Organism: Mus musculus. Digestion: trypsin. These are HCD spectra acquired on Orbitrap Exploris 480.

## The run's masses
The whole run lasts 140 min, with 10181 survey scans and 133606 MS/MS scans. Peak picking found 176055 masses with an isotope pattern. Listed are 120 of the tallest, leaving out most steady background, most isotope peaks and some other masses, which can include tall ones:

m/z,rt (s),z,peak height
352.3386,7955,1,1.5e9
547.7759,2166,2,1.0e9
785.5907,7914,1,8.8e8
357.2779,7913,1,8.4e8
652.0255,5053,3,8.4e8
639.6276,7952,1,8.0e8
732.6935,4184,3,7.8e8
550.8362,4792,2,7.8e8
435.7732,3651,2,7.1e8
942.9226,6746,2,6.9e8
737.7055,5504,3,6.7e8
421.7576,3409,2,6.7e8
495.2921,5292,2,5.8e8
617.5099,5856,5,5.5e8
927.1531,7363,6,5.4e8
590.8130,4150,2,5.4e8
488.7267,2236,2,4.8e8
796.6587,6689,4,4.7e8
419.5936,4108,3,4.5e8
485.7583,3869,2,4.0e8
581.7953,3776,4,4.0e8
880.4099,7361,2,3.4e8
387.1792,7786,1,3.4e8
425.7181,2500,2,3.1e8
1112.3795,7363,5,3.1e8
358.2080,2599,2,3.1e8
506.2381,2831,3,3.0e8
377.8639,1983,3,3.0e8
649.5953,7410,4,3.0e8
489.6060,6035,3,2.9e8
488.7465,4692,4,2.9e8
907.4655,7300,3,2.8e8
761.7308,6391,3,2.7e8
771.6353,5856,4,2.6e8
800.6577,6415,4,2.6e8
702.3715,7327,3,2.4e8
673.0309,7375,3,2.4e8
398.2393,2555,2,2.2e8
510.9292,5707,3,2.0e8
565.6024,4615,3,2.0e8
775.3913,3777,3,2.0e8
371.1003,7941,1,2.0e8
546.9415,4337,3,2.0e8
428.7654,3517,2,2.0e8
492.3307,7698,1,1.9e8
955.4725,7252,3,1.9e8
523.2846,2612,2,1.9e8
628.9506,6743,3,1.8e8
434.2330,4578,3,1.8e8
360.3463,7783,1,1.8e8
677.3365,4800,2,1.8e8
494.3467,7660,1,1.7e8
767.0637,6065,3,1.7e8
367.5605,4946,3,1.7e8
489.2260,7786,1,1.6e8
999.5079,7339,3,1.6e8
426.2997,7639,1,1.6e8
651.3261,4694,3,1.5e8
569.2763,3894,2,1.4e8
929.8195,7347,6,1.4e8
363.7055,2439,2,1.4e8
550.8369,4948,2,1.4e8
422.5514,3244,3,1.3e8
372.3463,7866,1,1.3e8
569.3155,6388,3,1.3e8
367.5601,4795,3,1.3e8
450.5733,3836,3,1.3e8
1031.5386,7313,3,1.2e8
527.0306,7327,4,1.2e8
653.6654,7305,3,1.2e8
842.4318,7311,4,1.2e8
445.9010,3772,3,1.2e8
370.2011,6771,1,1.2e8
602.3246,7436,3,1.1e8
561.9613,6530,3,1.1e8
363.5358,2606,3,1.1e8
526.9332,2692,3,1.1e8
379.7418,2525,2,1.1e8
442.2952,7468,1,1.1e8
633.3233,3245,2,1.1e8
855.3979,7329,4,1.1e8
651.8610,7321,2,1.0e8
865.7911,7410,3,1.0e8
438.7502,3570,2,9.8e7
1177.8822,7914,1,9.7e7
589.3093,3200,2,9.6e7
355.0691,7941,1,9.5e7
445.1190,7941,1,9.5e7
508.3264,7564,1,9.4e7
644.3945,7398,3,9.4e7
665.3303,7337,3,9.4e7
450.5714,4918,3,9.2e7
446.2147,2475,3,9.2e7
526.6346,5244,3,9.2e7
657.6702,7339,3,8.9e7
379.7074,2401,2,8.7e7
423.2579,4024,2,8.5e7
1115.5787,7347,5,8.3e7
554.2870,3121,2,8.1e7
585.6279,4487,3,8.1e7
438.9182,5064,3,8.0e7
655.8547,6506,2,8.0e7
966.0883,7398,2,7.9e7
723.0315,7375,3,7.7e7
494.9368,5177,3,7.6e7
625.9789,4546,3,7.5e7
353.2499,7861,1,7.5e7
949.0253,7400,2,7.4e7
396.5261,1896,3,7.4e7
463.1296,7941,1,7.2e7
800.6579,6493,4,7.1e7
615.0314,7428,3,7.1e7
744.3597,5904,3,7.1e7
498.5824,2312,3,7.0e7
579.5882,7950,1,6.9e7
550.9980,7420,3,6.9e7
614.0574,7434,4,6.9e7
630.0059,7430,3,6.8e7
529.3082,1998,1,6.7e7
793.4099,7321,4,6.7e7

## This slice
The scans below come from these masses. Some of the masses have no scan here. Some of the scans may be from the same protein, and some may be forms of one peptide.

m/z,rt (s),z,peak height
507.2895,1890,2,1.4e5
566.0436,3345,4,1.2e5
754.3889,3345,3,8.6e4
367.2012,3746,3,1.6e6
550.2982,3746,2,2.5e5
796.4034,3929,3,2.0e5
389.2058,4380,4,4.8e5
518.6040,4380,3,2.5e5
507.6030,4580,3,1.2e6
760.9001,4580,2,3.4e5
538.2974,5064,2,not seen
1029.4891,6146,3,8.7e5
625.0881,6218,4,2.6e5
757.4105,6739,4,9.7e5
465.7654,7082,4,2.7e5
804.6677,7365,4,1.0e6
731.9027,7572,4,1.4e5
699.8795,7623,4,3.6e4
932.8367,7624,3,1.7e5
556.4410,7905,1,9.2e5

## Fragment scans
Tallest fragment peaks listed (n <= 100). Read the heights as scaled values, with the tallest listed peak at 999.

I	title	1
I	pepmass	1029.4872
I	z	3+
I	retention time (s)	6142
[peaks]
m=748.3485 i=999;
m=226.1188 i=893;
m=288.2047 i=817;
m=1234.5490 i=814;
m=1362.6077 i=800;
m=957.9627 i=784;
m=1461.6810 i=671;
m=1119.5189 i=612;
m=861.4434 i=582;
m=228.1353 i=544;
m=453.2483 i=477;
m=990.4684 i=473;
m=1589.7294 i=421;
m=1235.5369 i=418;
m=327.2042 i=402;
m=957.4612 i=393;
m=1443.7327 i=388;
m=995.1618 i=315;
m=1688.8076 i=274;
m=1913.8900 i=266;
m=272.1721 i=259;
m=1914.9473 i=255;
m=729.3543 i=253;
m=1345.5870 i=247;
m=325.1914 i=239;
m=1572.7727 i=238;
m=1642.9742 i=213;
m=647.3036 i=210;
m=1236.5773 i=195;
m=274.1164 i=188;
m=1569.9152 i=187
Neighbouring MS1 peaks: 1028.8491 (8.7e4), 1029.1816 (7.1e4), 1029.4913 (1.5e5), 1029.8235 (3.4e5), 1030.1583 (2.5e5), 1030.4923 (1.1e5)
Plausible peptides: {"NLVSWESQTQPQVQVQDEEITEDDLR": "secure"}
Peak labels: 288.2047 -> y2 | 647.3036 -> y5 | 748.3485 -> y6 | 861.4434 -> y7 | 990.4684 -> y8 | 1119.5189 -> y9 | 1234.5490 -> y10 | 1362.6077 -> y11 | 1461.6810 -> y12 | 1589.7294 -> y13 | 1688.8076 -> y14 | 957.4612 -> y16++ | 228.1353 -> b2 | 327.2042 -> b3 | 729.3543 -> b6 | 1345.5870 -> y11-NH3 | 226.1188 -> int. QP | 453.2483 -> int. QPQV | 957.9627 -> y16++ isotope

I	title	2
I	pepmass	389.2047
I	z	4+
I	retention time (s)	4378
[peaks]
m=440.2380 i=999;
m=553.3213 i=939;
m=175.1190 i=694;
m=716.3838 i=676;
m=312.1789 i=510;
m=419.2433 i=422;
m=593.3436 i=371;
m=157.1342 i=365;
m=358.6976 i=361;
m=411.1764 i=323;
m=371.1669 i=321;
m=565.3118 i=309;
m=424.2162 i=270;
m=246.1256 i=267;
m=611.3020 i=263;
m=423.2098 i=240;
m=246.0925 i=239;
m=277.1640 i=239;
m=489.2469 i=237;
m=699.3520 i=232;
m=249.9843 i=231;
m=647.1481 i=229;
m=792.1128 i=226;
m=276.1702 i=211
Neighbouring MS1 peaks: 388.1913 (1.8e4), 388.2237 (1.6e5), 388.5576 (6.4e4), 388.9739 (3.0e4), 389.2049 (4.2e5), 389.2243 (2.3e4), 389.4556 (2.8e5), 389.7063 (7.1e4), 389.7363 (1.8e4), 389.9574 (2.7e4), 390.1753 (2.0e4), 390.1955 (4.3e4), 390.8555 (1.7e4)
Plausible peptides: {"SWHLSQVYLQHR": "secure"}
Peak labels: 175.1190 -> y1 | 312.1789 -> y2 | 440.2380 -> y3 | 553.3213 -> y4 | 277.1640 -> y4++ | 716.3838 -> y5 | 358.6976 -> y5++ | 411.1764 -> b3 | 611.3020 -> b5 | 423.2098 -> y3-NH3 | 699.3520 -> y5-NH3 | 246.1256 -> a2

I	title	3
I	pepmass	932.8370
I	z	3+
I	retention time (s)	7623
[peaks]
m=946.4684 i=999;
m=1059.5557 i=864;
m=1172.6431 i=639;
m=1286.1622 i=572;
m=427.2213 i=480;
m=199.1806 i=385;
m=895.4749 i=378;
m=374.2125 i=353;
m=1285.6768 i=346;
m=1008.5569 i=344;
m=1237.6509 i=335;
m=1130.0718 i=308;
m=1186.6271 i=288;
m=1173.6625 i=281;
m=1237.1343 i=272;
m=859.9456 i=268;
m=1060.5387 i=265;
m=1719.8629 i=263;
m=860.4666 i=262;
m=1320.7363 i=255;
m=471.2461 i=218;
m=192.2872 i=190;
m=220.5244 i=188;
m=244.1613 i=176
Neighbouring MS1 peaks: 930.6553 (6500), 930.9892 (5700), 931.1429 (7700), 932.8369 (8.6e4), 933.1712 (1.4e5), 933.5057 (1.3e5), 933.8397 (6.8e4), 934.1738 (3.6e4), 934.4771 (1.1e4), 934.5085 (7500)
Plausible peptides: {"LLPTLDELLASSSHFLLGTWLDQAR": "probable"}
Peak labels: 374.2125 -> y3 | 946.4684 -> y8 | 1059.5557 -> y9 | 1172.6431 -> y10 | 1130.0718 -> y20++ | 1186.6271 -> y21++ | 1237.1343 -> y22++ | 1285.6768 -> y23++ | 860.4666 -> b16-H2O++ | 199.1806 -> a2 | 427.2213 -> int. PTLD | 471.2461 -> int. LDEL

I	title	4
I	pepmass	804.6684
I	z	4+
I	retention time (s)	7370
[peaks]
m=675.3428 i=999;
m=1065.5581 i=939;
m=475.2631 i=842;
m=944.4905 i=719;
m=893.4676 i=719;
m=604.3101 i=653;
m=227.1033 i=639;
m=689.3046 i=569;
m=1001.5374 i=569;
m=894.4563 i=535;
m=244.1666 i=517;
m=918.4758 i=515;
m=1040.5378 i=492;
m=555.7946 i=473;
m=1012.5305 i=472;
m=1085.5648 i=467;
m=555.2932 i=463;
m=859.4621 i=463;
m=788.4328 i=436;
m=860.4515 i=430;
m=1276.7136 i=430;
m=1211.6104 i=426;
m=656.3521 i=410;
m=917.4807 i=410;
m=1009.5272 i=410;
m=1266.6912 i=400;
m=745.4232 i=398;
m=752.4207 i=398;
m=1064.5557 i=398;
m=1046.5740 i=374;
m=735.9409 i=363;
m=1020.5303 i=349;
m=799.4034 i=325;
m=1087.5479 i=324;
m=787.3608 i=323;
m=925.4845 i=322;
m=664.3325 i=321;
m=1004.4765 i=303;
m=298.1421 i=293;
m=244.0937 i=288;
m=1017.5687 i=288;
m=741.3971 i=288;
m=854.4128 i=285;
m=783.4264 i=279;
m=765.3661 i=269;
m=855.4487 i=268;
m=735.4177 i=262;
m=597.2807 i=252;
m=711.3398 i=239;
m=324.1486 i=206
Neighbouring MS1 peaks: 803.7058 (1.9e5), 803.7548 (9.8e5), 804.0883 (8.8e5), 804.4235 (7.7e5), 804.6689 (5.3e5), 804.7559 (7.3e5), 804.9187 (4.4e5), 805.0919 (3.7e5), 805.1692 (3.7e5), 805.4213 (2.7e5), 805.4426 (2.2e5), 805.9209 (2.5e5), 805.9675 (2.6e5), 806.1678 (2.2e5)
Plausible peptides: {"HWLQGIELSLVPHYDVLEPEALAEGVSGR picked at isotope +1": "probable"}
Peak labels: 475.2631 -> y5 | 604.3101 -> y6 | 675.3428 -> y7 | 788.4328 -> y8 | 859.4621 -> y9 | 1085.5648 -> y11 | 324.1486 -> b2 | 1064.5557 -> b9 | 1276.7136 -> b11 | 944.4905 -> b16++ | 1065.5581 -> b18++ | 298.1421 -> int. PEA

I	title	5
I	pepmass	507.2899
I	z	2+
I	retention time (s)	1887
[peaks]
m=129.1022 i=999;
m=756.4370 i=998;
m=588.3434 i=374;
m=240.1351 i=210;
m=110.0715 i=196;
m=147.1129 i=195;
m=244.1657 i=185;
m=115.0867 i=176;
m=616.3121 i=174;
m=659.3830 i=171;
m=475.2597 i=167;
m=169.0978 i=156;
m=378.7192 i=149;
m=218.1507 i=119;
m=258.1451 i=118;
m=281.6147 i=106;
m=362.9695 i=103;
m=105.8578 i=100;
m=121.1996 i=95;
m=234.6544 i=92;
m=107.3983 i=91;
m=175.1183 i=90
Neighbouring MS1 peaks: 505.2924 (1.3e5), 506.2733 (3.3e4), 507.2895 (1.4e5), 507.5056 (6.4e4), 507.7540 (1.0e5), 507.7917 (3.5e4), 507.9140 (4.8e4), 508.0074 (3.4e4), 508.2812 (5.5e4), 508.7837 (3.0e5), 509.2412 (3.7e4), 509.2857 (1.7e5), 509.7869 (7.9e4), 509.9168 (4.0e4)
Plausible peptides: {"KEPALTAAGR": "secure"}
Peak labels: 175.1183 -> y1 | 475.2597 -> y5 | 588.3434 -> y6 | 659.3830 -> y7 | 756.4370 -> y8 | 378.7192 -> y8++ | 258.1451 -> b2 | 240.1351 -> b2-H2O | 169.0978 -> int. PA

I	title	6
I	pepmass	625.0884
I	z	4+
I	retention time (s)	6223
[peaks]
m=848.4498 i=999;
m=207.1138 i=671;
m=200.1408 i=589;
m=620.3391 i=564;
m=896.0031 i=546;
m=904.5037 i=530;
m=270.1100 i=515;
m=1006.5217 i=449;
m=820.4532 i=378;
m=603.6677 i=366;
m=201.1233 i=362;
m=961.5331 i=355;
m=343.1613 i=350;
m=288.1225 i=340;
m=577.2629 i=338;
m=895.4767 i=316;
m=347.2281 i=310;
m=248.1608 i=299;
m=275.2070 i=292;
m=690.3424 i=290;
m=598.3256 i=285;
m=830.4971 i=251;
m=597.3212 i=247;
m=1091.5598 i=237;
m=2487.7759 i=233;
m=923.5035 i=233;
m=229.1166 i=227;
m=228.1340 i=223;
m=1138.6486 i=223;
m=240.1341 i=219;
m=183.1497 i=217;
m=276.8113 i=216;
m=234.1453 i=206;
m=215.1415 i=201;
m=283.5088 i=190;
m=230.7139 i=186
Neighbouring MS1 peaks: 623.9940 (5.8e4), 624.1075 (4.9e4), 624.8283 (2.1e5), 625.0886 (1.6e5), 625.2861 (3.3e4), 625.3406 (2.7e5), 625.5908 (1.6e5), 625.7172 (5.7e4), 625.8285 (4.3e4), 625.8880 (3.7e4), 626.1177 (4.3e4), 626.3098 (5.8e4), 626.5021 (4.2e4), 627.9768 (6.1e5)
Plausible peptides: {"AYNIDIPATQQTTHIEALLEKK": "uncertain"}
Peak labels: 275.2070 -> y2 | 830.4971 -> y7 | 820.4532 -> y14++ | 904.5037 -> y16++ | 577.2629 -> b5 | 690.3424 -> b6 | 207.1138 -> a2 | 343.1613 -> int. NID

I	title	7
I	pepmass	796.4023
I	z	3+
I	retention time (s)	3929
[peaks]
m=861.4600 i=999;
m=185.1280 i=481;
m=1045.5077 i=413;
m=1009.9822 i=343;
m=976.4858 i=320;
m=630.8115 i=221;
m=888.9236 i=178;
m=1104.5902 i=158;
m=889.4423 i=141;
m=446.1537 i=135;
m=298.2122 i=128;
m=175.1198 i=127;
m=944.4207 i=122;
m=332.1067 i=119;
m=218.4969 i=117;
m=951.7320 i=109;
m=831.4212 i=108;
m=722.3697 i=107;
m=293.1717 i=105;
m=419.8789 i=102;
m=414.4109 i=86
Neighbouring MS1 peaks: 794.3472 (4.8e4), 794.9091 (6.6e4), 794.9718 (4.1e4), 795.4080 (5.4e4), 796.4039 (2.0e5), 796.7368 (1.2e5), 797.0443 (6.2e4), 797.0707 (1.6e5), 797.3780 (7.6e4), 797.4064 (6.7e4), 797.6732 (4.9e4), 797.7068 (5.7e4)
Plausible peptides: {"ALLANQDSDQVQKDPQYQGLR": "probable"}
Peak labels: 175.1198 -> y1 | 861.4600 -> y7 | 976.4858 -> y8 | 1104.5902 -> y9 | 831.4212 -> y14++ | 888.9236 -> y15++ | 1009.9822 -> y17++ | 1045.5077 -> y18++ | 185.1280 -> b2 | 298.2122 -> b3 | 446.1537 -> int. QDSD

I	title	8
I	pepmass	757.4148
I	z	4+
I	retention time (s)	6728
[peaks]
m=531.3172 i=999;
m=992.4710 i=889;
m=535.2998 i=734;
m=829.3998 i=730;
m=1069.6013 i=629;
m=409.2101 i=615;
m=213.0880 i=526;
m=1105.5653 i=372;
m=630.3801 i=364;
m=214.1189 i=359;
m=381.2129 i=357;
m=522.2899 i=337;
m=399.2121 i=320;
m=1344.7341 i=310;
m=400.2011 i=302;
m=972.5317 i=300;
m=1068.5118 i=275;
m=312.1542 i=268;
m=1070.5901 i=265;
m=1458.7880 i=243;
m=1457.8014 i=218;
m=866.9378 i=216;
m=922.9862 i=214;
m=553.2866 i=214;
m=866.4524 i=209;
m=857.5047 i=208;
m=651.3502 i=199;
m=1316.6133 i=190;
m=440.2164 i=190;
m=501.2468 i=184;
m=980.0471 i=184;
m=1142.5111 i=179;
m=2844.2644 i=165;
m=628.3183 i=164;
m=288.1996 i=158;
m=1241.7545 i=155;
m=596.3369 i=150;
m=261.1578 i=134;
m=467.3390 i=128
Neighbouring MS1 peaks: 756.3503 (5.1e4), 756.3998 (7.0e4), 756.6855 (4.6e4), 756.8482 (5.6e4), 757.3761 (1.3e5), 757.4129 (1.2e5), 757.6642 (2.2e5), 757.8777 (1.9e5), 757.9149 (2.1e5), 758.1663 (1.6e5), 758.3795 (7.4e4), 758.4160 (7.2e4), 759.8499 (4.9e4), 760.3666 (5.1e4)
Plausible peptides: {"VNWTPEVNKEHLVQGLLPDVQVPTSVK": "probable"}
Peak labels: 531.3172 -> y5 | 630.3801 -> y6 | 857.5047 -> y8 | 972.5317 -> y9 | 1069.6013 -> y10 | 535.2998 -> y10++ | 980.0471 -> y18++ | 214.1189 -> b2 | 400.2011 -> b3 | 501.2468 -> b4 | 866.4524 -> b15++ | 922.9862 -> b16++ | 1316.6133 -> b11-H2O | 312.1542 -> int. PDV | 440.2164 -> int. PEVN

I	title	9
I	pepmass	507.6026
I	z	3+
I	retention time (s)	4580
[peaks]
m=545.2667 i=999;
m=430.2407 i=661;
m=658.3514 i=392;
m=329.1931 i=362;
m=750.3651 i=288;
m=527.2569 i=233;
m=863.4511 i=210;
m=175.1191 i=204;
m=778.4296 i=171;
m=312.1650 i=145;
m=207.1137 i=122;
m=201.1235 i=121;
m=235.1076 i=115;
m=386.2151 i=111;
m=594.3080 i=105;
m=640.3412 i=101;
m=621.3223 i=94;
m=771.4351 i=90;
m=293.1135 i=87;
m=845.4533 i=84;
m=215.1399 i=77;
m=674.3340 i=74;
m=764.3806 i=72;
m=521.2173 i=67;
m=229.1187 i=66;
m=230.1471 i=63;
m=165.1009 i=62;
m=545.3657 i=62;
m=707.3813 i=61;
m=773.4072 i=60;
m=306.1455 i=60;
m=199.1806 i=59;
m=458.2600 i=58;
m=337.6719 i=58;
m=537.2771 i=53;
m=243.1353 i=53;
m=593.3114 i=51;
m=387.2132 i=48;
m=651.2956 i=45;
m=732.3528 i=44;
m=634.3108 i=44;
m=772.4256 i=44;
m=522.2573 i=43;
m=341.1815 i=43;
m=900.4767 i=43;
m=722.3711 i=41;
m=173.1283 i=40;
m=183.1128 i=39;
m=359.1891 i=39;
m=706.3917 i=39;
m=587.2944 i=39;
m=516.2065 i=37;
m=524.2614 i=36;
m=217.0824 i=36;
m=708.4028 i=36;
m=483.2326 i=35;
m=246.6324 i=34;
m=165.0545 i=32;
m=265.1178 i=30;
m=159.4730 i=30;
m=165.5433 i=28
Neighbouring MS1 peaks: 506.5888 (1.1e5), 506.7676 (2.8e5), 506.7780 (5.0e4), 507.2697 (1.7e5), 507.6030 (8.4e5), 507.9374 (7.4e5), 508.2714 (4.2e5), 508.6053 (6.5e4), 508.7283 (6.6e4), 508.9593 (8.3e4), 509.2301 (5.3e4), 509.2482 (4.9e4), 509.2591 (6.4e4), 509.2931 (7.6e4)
Plausible peptides: {"TKEVYELLDTPGR": "secure"}
Peak labels: 175.1191 -> y1 | 329.1931 -> y3 | 165.1009 -> y3++ | 430.2407 -> y4 | 545.2667 -> y5 | 658.3514 -> y6 | 771.4351 -> y7 | 900.4767 -> y8 | 230.1471 -> b2 | 359.1891 -> b3 | 458.2600 -> b4 | 621.3223 -> b5 | 750.3651 -> b6 | 863.4511 -> b7 | 312.1650 -> y3-NH3 | 207.1137 -> y4-NH3++ | 527.2569 -> y5-H2O | 640.3412 -> y6-H2O | 341.1815 -> b3-H2O | 732.3528 -> b6-H2O | 537.2771 -> b9-H2O++ | 722.3711 -> a6 | 201.1235 -> int. EV-CO | 215.1399 -> int. EL-CO | 217.0824 -> int. DT | 229.1187 -> int. EV | 243.1353 -> int. EL | 265.1178 -> int. YE-CO | 293.1135 -> int. YE

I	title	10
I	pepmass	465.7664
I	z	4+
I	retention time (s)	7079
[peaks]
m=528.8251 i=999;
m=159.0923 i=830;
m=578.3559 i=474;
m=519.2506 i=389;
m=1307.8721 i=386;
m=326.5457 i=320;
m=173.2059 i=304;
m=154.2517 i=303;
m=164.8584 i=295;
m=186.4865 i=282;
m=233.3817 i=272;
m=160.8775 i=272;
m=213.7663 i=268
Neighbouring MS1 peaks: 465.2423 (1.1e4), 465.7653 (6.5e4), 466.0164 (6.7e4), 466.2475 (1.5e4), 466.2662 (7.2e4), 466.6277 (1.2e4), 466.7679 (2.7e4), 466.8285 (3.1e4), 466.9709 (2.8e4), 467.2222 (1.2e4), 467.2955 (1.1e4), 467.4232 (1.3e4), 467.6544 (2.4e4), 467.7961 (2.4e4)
Plausible peptides: {"KNFEWVADRVELLLK": "uncertain"}
Peak labels: 528.8251 -> y9++ | 578.3559 -> y10++ | 519.2506 -> b4 | 159.0923 -> W immonium

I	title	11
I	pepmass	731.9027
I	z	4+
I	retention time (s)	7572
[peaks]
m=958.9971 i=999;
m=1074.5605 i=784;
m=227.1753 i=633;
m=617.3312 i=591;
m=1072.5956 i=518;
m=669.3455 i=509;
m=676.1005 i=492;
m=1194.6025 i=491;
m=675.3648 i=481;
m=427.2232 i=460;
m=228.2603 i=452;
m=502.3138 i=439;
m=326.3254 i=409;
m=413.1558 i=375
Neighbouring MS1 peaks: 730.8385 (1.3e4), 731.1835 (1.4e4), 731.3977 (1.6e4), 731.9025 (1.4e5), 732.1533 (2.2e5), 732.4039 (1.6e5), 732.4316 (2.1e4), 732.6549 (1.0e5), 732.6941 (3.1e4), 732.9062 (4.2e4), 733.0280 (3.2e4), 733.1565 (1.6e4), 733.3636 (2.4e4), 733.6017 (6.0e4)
Plausible peptides: {"LLPTLDELLASSSHFLLGTWLDQARK": "uncertain"}
Peak labels: 502.3138 -> y4 | 617.3312 -> y5 | 1074.5605 -> y9 | 958.9971 -> y17++ | 227.1753 -> b2 | 669.3455 -> int. PTLDEL

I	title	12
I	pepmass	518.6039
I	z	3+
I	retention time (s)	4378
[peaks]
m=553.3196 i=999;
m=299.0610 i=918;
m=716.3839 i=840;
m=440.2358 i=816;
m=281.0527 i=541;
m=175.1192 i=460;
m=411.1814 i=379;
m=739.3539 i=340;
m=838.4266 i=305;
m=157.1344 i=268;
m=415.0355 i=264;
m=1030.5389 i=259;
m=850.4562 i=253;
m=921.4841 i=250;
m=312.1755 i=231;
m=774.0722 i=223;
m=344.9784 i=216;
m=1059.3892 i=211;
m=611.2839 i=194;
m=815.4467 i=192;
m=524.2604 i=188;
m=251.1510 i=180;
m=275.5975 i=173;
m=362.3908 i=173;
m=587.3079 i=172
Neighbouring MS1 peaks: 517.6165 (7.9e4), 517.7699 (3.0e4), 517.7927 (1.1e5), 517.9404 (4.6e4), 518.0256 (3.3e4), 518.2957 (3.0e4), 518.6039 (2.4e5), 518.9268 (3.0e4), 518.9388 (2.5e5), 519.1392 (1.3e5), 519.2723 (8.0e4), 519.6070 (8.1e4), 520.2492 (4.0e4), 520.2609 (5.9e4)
Same neutral mass as scan 2, in a different charge state and at about the same time. Shared peaks include scan 2's b3, y1, y2, y3, y4 and y5.
Plausible peptides: {"SWHLSQVYLQHR": "secure"}
Peak labels: 175.1192 -> y1 | 312.1755 -> y2 | 440.2358 -> y3 | 553.3196 -> y4 | 716.3839 -> y5 | 815.4467 -> y6 | 1030.5389 -> y8 | 411.1814 -> b3 | 524.2604 -> b4 | 611.2839 -> b5 | 739.3539 -> b6 | 838.4266 -> b7 | 251.1510 -> int. HL

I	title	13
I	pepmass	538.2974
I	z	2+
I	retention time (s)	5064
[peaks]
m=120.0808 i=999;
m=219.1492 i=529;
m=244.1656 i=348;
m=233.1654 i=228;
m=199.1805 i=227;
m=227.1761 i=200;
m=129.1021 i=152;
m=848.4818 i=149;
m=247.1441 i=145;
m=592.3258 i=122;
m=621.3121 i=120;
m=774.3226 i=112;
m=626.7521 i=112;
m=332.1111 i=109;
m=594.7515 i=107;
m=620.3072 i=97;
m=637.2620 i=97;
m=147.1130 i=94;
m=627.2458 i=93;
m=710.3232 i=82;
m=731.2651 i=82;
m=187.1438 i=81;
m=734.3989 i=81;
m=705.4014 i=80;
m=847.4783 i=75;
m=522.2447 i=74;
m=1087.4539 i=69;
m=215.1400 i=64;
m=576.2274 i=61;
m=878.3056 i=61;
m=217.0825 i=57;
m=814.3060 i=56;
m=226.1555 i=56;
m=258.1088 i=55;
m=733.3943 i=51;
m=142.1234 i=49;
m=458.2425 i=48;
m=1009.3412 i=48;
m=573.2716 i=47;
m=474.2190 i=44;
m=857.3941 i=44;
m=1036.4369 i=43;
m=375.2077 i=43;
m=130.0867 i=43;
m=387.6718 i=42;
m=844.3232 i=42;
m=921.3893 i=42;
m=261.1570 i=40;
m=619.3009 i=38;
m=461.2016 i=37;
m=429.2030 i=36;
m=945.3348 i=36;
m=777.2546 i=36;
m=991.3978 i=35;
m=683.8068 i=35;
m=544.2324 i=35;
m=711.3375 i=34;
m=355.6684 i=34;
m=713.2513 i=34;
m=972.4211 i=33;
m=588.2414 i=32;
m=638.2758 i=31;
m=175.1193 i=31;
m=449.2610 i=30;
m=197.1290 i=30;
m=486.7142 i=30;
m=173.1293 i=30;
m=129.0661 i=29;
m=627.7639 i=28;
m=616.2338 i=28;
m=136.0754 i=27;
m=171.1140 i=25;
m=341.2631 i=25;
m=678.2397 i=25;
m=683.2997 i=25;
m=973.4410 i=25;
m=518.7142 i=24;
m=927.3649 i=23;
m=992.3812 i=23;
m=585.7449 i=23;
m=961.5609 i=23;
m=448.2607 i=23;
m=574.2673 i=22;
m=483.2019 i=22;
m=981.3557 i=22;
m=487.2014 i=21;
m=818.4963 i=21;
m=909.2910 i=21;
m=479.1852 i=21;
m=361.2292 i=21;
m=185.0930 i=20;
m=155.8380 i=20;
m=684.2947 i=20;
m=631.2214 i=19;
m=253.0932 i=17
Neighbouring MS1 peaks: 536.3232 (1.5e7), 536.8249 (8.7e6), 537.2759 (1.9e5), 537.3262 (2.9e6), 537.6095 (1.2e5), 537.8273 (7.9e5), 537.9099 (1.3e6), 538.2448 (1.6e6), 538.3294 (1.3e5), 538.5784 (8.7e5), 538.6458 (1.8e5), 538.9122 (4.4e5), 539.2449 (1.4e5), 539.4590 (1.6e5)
Plausible peptides: {"AGELIGNFVR": "uncertain"}
Peak labels: 175.1193 -> y1 | 592.3258 -> y5 | 705.4014 -> y6 | 818.4963 -> y7 | 129.0661 -> b2 | 258.1088 -> b3 | 120.0808 -> F immonium

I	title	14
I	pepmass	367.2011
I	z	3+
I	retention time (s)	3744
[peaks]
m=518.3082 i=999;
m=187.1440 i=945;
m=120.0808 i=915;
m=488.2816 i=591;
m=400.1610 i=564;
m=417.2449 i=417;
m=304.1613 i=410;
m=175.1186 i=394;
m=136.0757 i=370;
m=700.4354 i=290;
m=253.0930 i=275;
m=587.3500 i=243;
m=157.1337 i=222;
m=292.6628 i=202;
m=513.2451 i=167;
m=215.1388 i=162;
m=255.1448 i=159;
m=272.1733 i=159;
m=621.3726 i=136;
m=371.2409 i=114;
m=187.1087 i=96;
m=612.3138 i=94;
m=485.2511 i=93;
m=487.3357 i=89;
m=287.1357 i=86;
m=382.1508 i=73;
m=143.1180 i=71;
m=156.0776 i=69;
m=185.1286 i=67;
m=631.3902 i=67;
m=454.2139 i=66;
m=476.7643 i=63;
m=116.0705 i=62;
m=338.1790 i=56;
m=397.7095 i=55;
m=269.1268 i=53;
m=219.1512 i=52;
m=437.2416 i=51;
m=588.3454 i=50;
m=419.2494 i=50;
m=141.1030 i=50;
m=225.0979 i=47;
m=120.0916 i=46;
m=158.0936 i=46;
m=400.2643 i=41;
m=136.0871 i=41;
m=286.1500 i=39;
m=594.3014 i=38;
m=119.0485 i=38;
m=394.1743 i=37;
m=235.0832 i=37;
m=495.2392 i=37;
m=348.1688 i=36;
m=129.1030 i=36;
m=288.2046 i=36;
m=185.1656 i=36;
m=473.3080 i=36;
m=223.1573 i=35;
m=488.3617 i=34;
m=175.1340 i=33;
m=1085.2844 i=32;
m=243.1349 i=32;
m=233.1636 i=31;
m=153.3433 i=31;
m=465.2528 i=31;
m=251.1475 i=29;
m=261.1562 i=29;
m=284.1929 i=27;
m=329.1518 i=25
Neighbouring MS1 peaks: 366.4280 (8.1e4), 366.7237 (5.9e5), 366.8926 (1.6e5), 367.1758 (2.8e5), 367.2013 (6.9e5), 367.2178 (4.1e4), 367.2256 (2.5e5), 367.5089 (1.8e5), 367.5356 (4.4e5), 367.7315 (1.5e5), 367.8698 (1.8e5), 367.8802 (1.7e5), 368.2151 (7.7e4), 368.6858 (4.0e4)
Plausible peptides: {"FDHLVAIER": "secure"}
Peak labels: 175.1186 -> y1 | 304.1613 -> y2 | 417.2449 -> y3 | 488.2816 -> y4 | 587.3500 -> y5 | 700.4354 -> y6 | 419.2494 -> y7++ | 476.7643 -> y8++ | 400.1610 -> b3 | 513.2451 -> b4 | 612.3138 -> b5 | 158.0936 -> y1-NH3 | 286.1500 -> y2-H2O | 287.1357 -> y2-NH3 | 382.1508 -> b3-H2O | 495.2392 -> b4-H2O | 594.3014 -> b5-H2O | 485.2511 -> a4 | 157.1337 -> int. AI-CO | 185.1286 -> int. AI | 215.1388 -> int. IE-CO | 223.1573 -> int. HL-CO | 225.0979 -> int. DH-CO | 243.1349 -> int. IE | 251.1475 -> int. HL | 253.0930 -> int. DH | 120.0808 -> F immonium

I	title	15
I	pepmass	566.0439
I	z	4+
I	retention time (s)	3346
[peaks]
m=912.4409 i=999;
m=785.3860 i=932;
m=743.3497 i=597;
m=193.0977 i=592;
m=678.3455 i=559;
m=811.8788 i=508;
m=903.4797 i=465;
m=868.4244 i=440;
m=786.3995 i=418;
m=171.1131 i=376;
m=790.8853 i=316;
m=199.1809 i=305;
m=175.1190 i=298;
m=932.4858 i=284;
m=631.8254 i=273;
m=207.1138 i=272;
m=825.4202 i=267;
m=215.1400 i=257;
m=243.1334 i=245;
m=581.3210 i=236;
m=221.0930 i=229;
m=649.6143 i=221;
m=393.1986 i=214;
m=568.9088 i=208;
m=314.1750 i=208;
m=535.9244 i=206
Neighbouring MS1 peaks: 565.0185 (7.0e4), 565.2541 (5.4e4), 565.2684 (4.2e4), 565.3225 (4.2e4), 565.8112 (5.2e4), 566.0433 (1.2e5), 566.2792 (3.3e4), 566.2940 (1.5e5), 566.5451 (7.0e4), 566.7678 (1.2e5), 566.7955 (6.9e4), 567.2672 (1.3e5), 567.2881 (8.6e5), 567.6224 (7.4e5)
Plausible peptides: {"VAELILHGQEEEKPAQDQAR": "probable"}
Peak labels: 175.1190 -> y1 | 785.3860 -> y7 | 393.1986 -> y7++ | 743.3497 -> y13++ | 811.8788 -> y14++ | 868.4244 -> y15++ | 171.1131 -> b2

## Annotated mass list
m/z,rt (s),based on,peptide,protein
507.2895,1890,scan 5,KEPALTAAGR,Irf2bp2
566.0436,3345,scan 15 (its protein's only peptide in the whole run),VAELILHGQEEEKPAQDQAR,Fam114a1 (rests on one peptide)
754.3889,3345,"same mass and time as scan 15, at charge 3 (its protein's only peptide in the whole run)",VAELILHGQEEEKPAQDQAR,Fam114a1 (rests on one peptide)
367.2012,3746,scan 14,FDHLVAIER,Dglucy
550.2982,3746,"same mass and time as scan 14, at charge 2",FDHLVAIER,Dglucy
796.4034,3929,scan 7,ALLANQDSDQVQKDPQYQGLR,Sars2
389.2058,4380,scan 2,SWHLSQVYLQHR,Naglu
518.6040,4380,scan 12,SWHLSQVYLQHR,Naglu
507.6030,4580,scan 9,TKEVYELLDTPGR,Paics
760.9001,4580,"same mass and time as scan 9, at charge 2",TKEVYELLDTPGR,Paics
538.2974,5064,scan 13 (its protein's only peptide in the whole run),AGELIGNFVR (only a guess),"Pdcl, if the peptide is right (rests on one peptide)"
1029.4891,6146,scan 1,NLVSWESQTQPQVQVQDEEITEDDLR,Stx7
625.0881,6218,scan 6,AYNIDIPATQQTTHIEALLEKK (uncertain),"Smchd1, if the peptide is right"
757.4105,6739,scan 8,VNWTPEVNKEHLVQGLLPDVQVPTSVK,Smchd1
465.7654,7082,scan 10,KNFEWVADRVELLLK (uncertain),"Paics, if the peptide is right"
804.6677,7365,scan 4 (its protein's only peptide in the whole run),HWLQGIELSLVPHYDVLEPEALAEGVSGR picked at isotope +1,Parp10 (rests on one peptide)
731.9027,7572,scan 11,LLPTLDELLASSSHFLLGTWLDQARK (uncertain),"Naglu, if the peptide is right"
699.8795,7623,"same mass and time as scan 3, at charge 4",LLPTLDELLASSSHFLLGTWLDQAR,Naglu
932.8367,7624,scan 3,LLPTLDELLASSSHFLLGTWLDQAR,Naglu
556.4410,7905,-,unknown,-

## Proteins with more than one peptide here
- Scans 2, 3 and 12: 2 peptides of Alpha-N-acetylglucosaminidase (Naglu, O88325). These scans cover residues 215-226 and 600-624 of its 739 residues. Scan 11 may belong here too.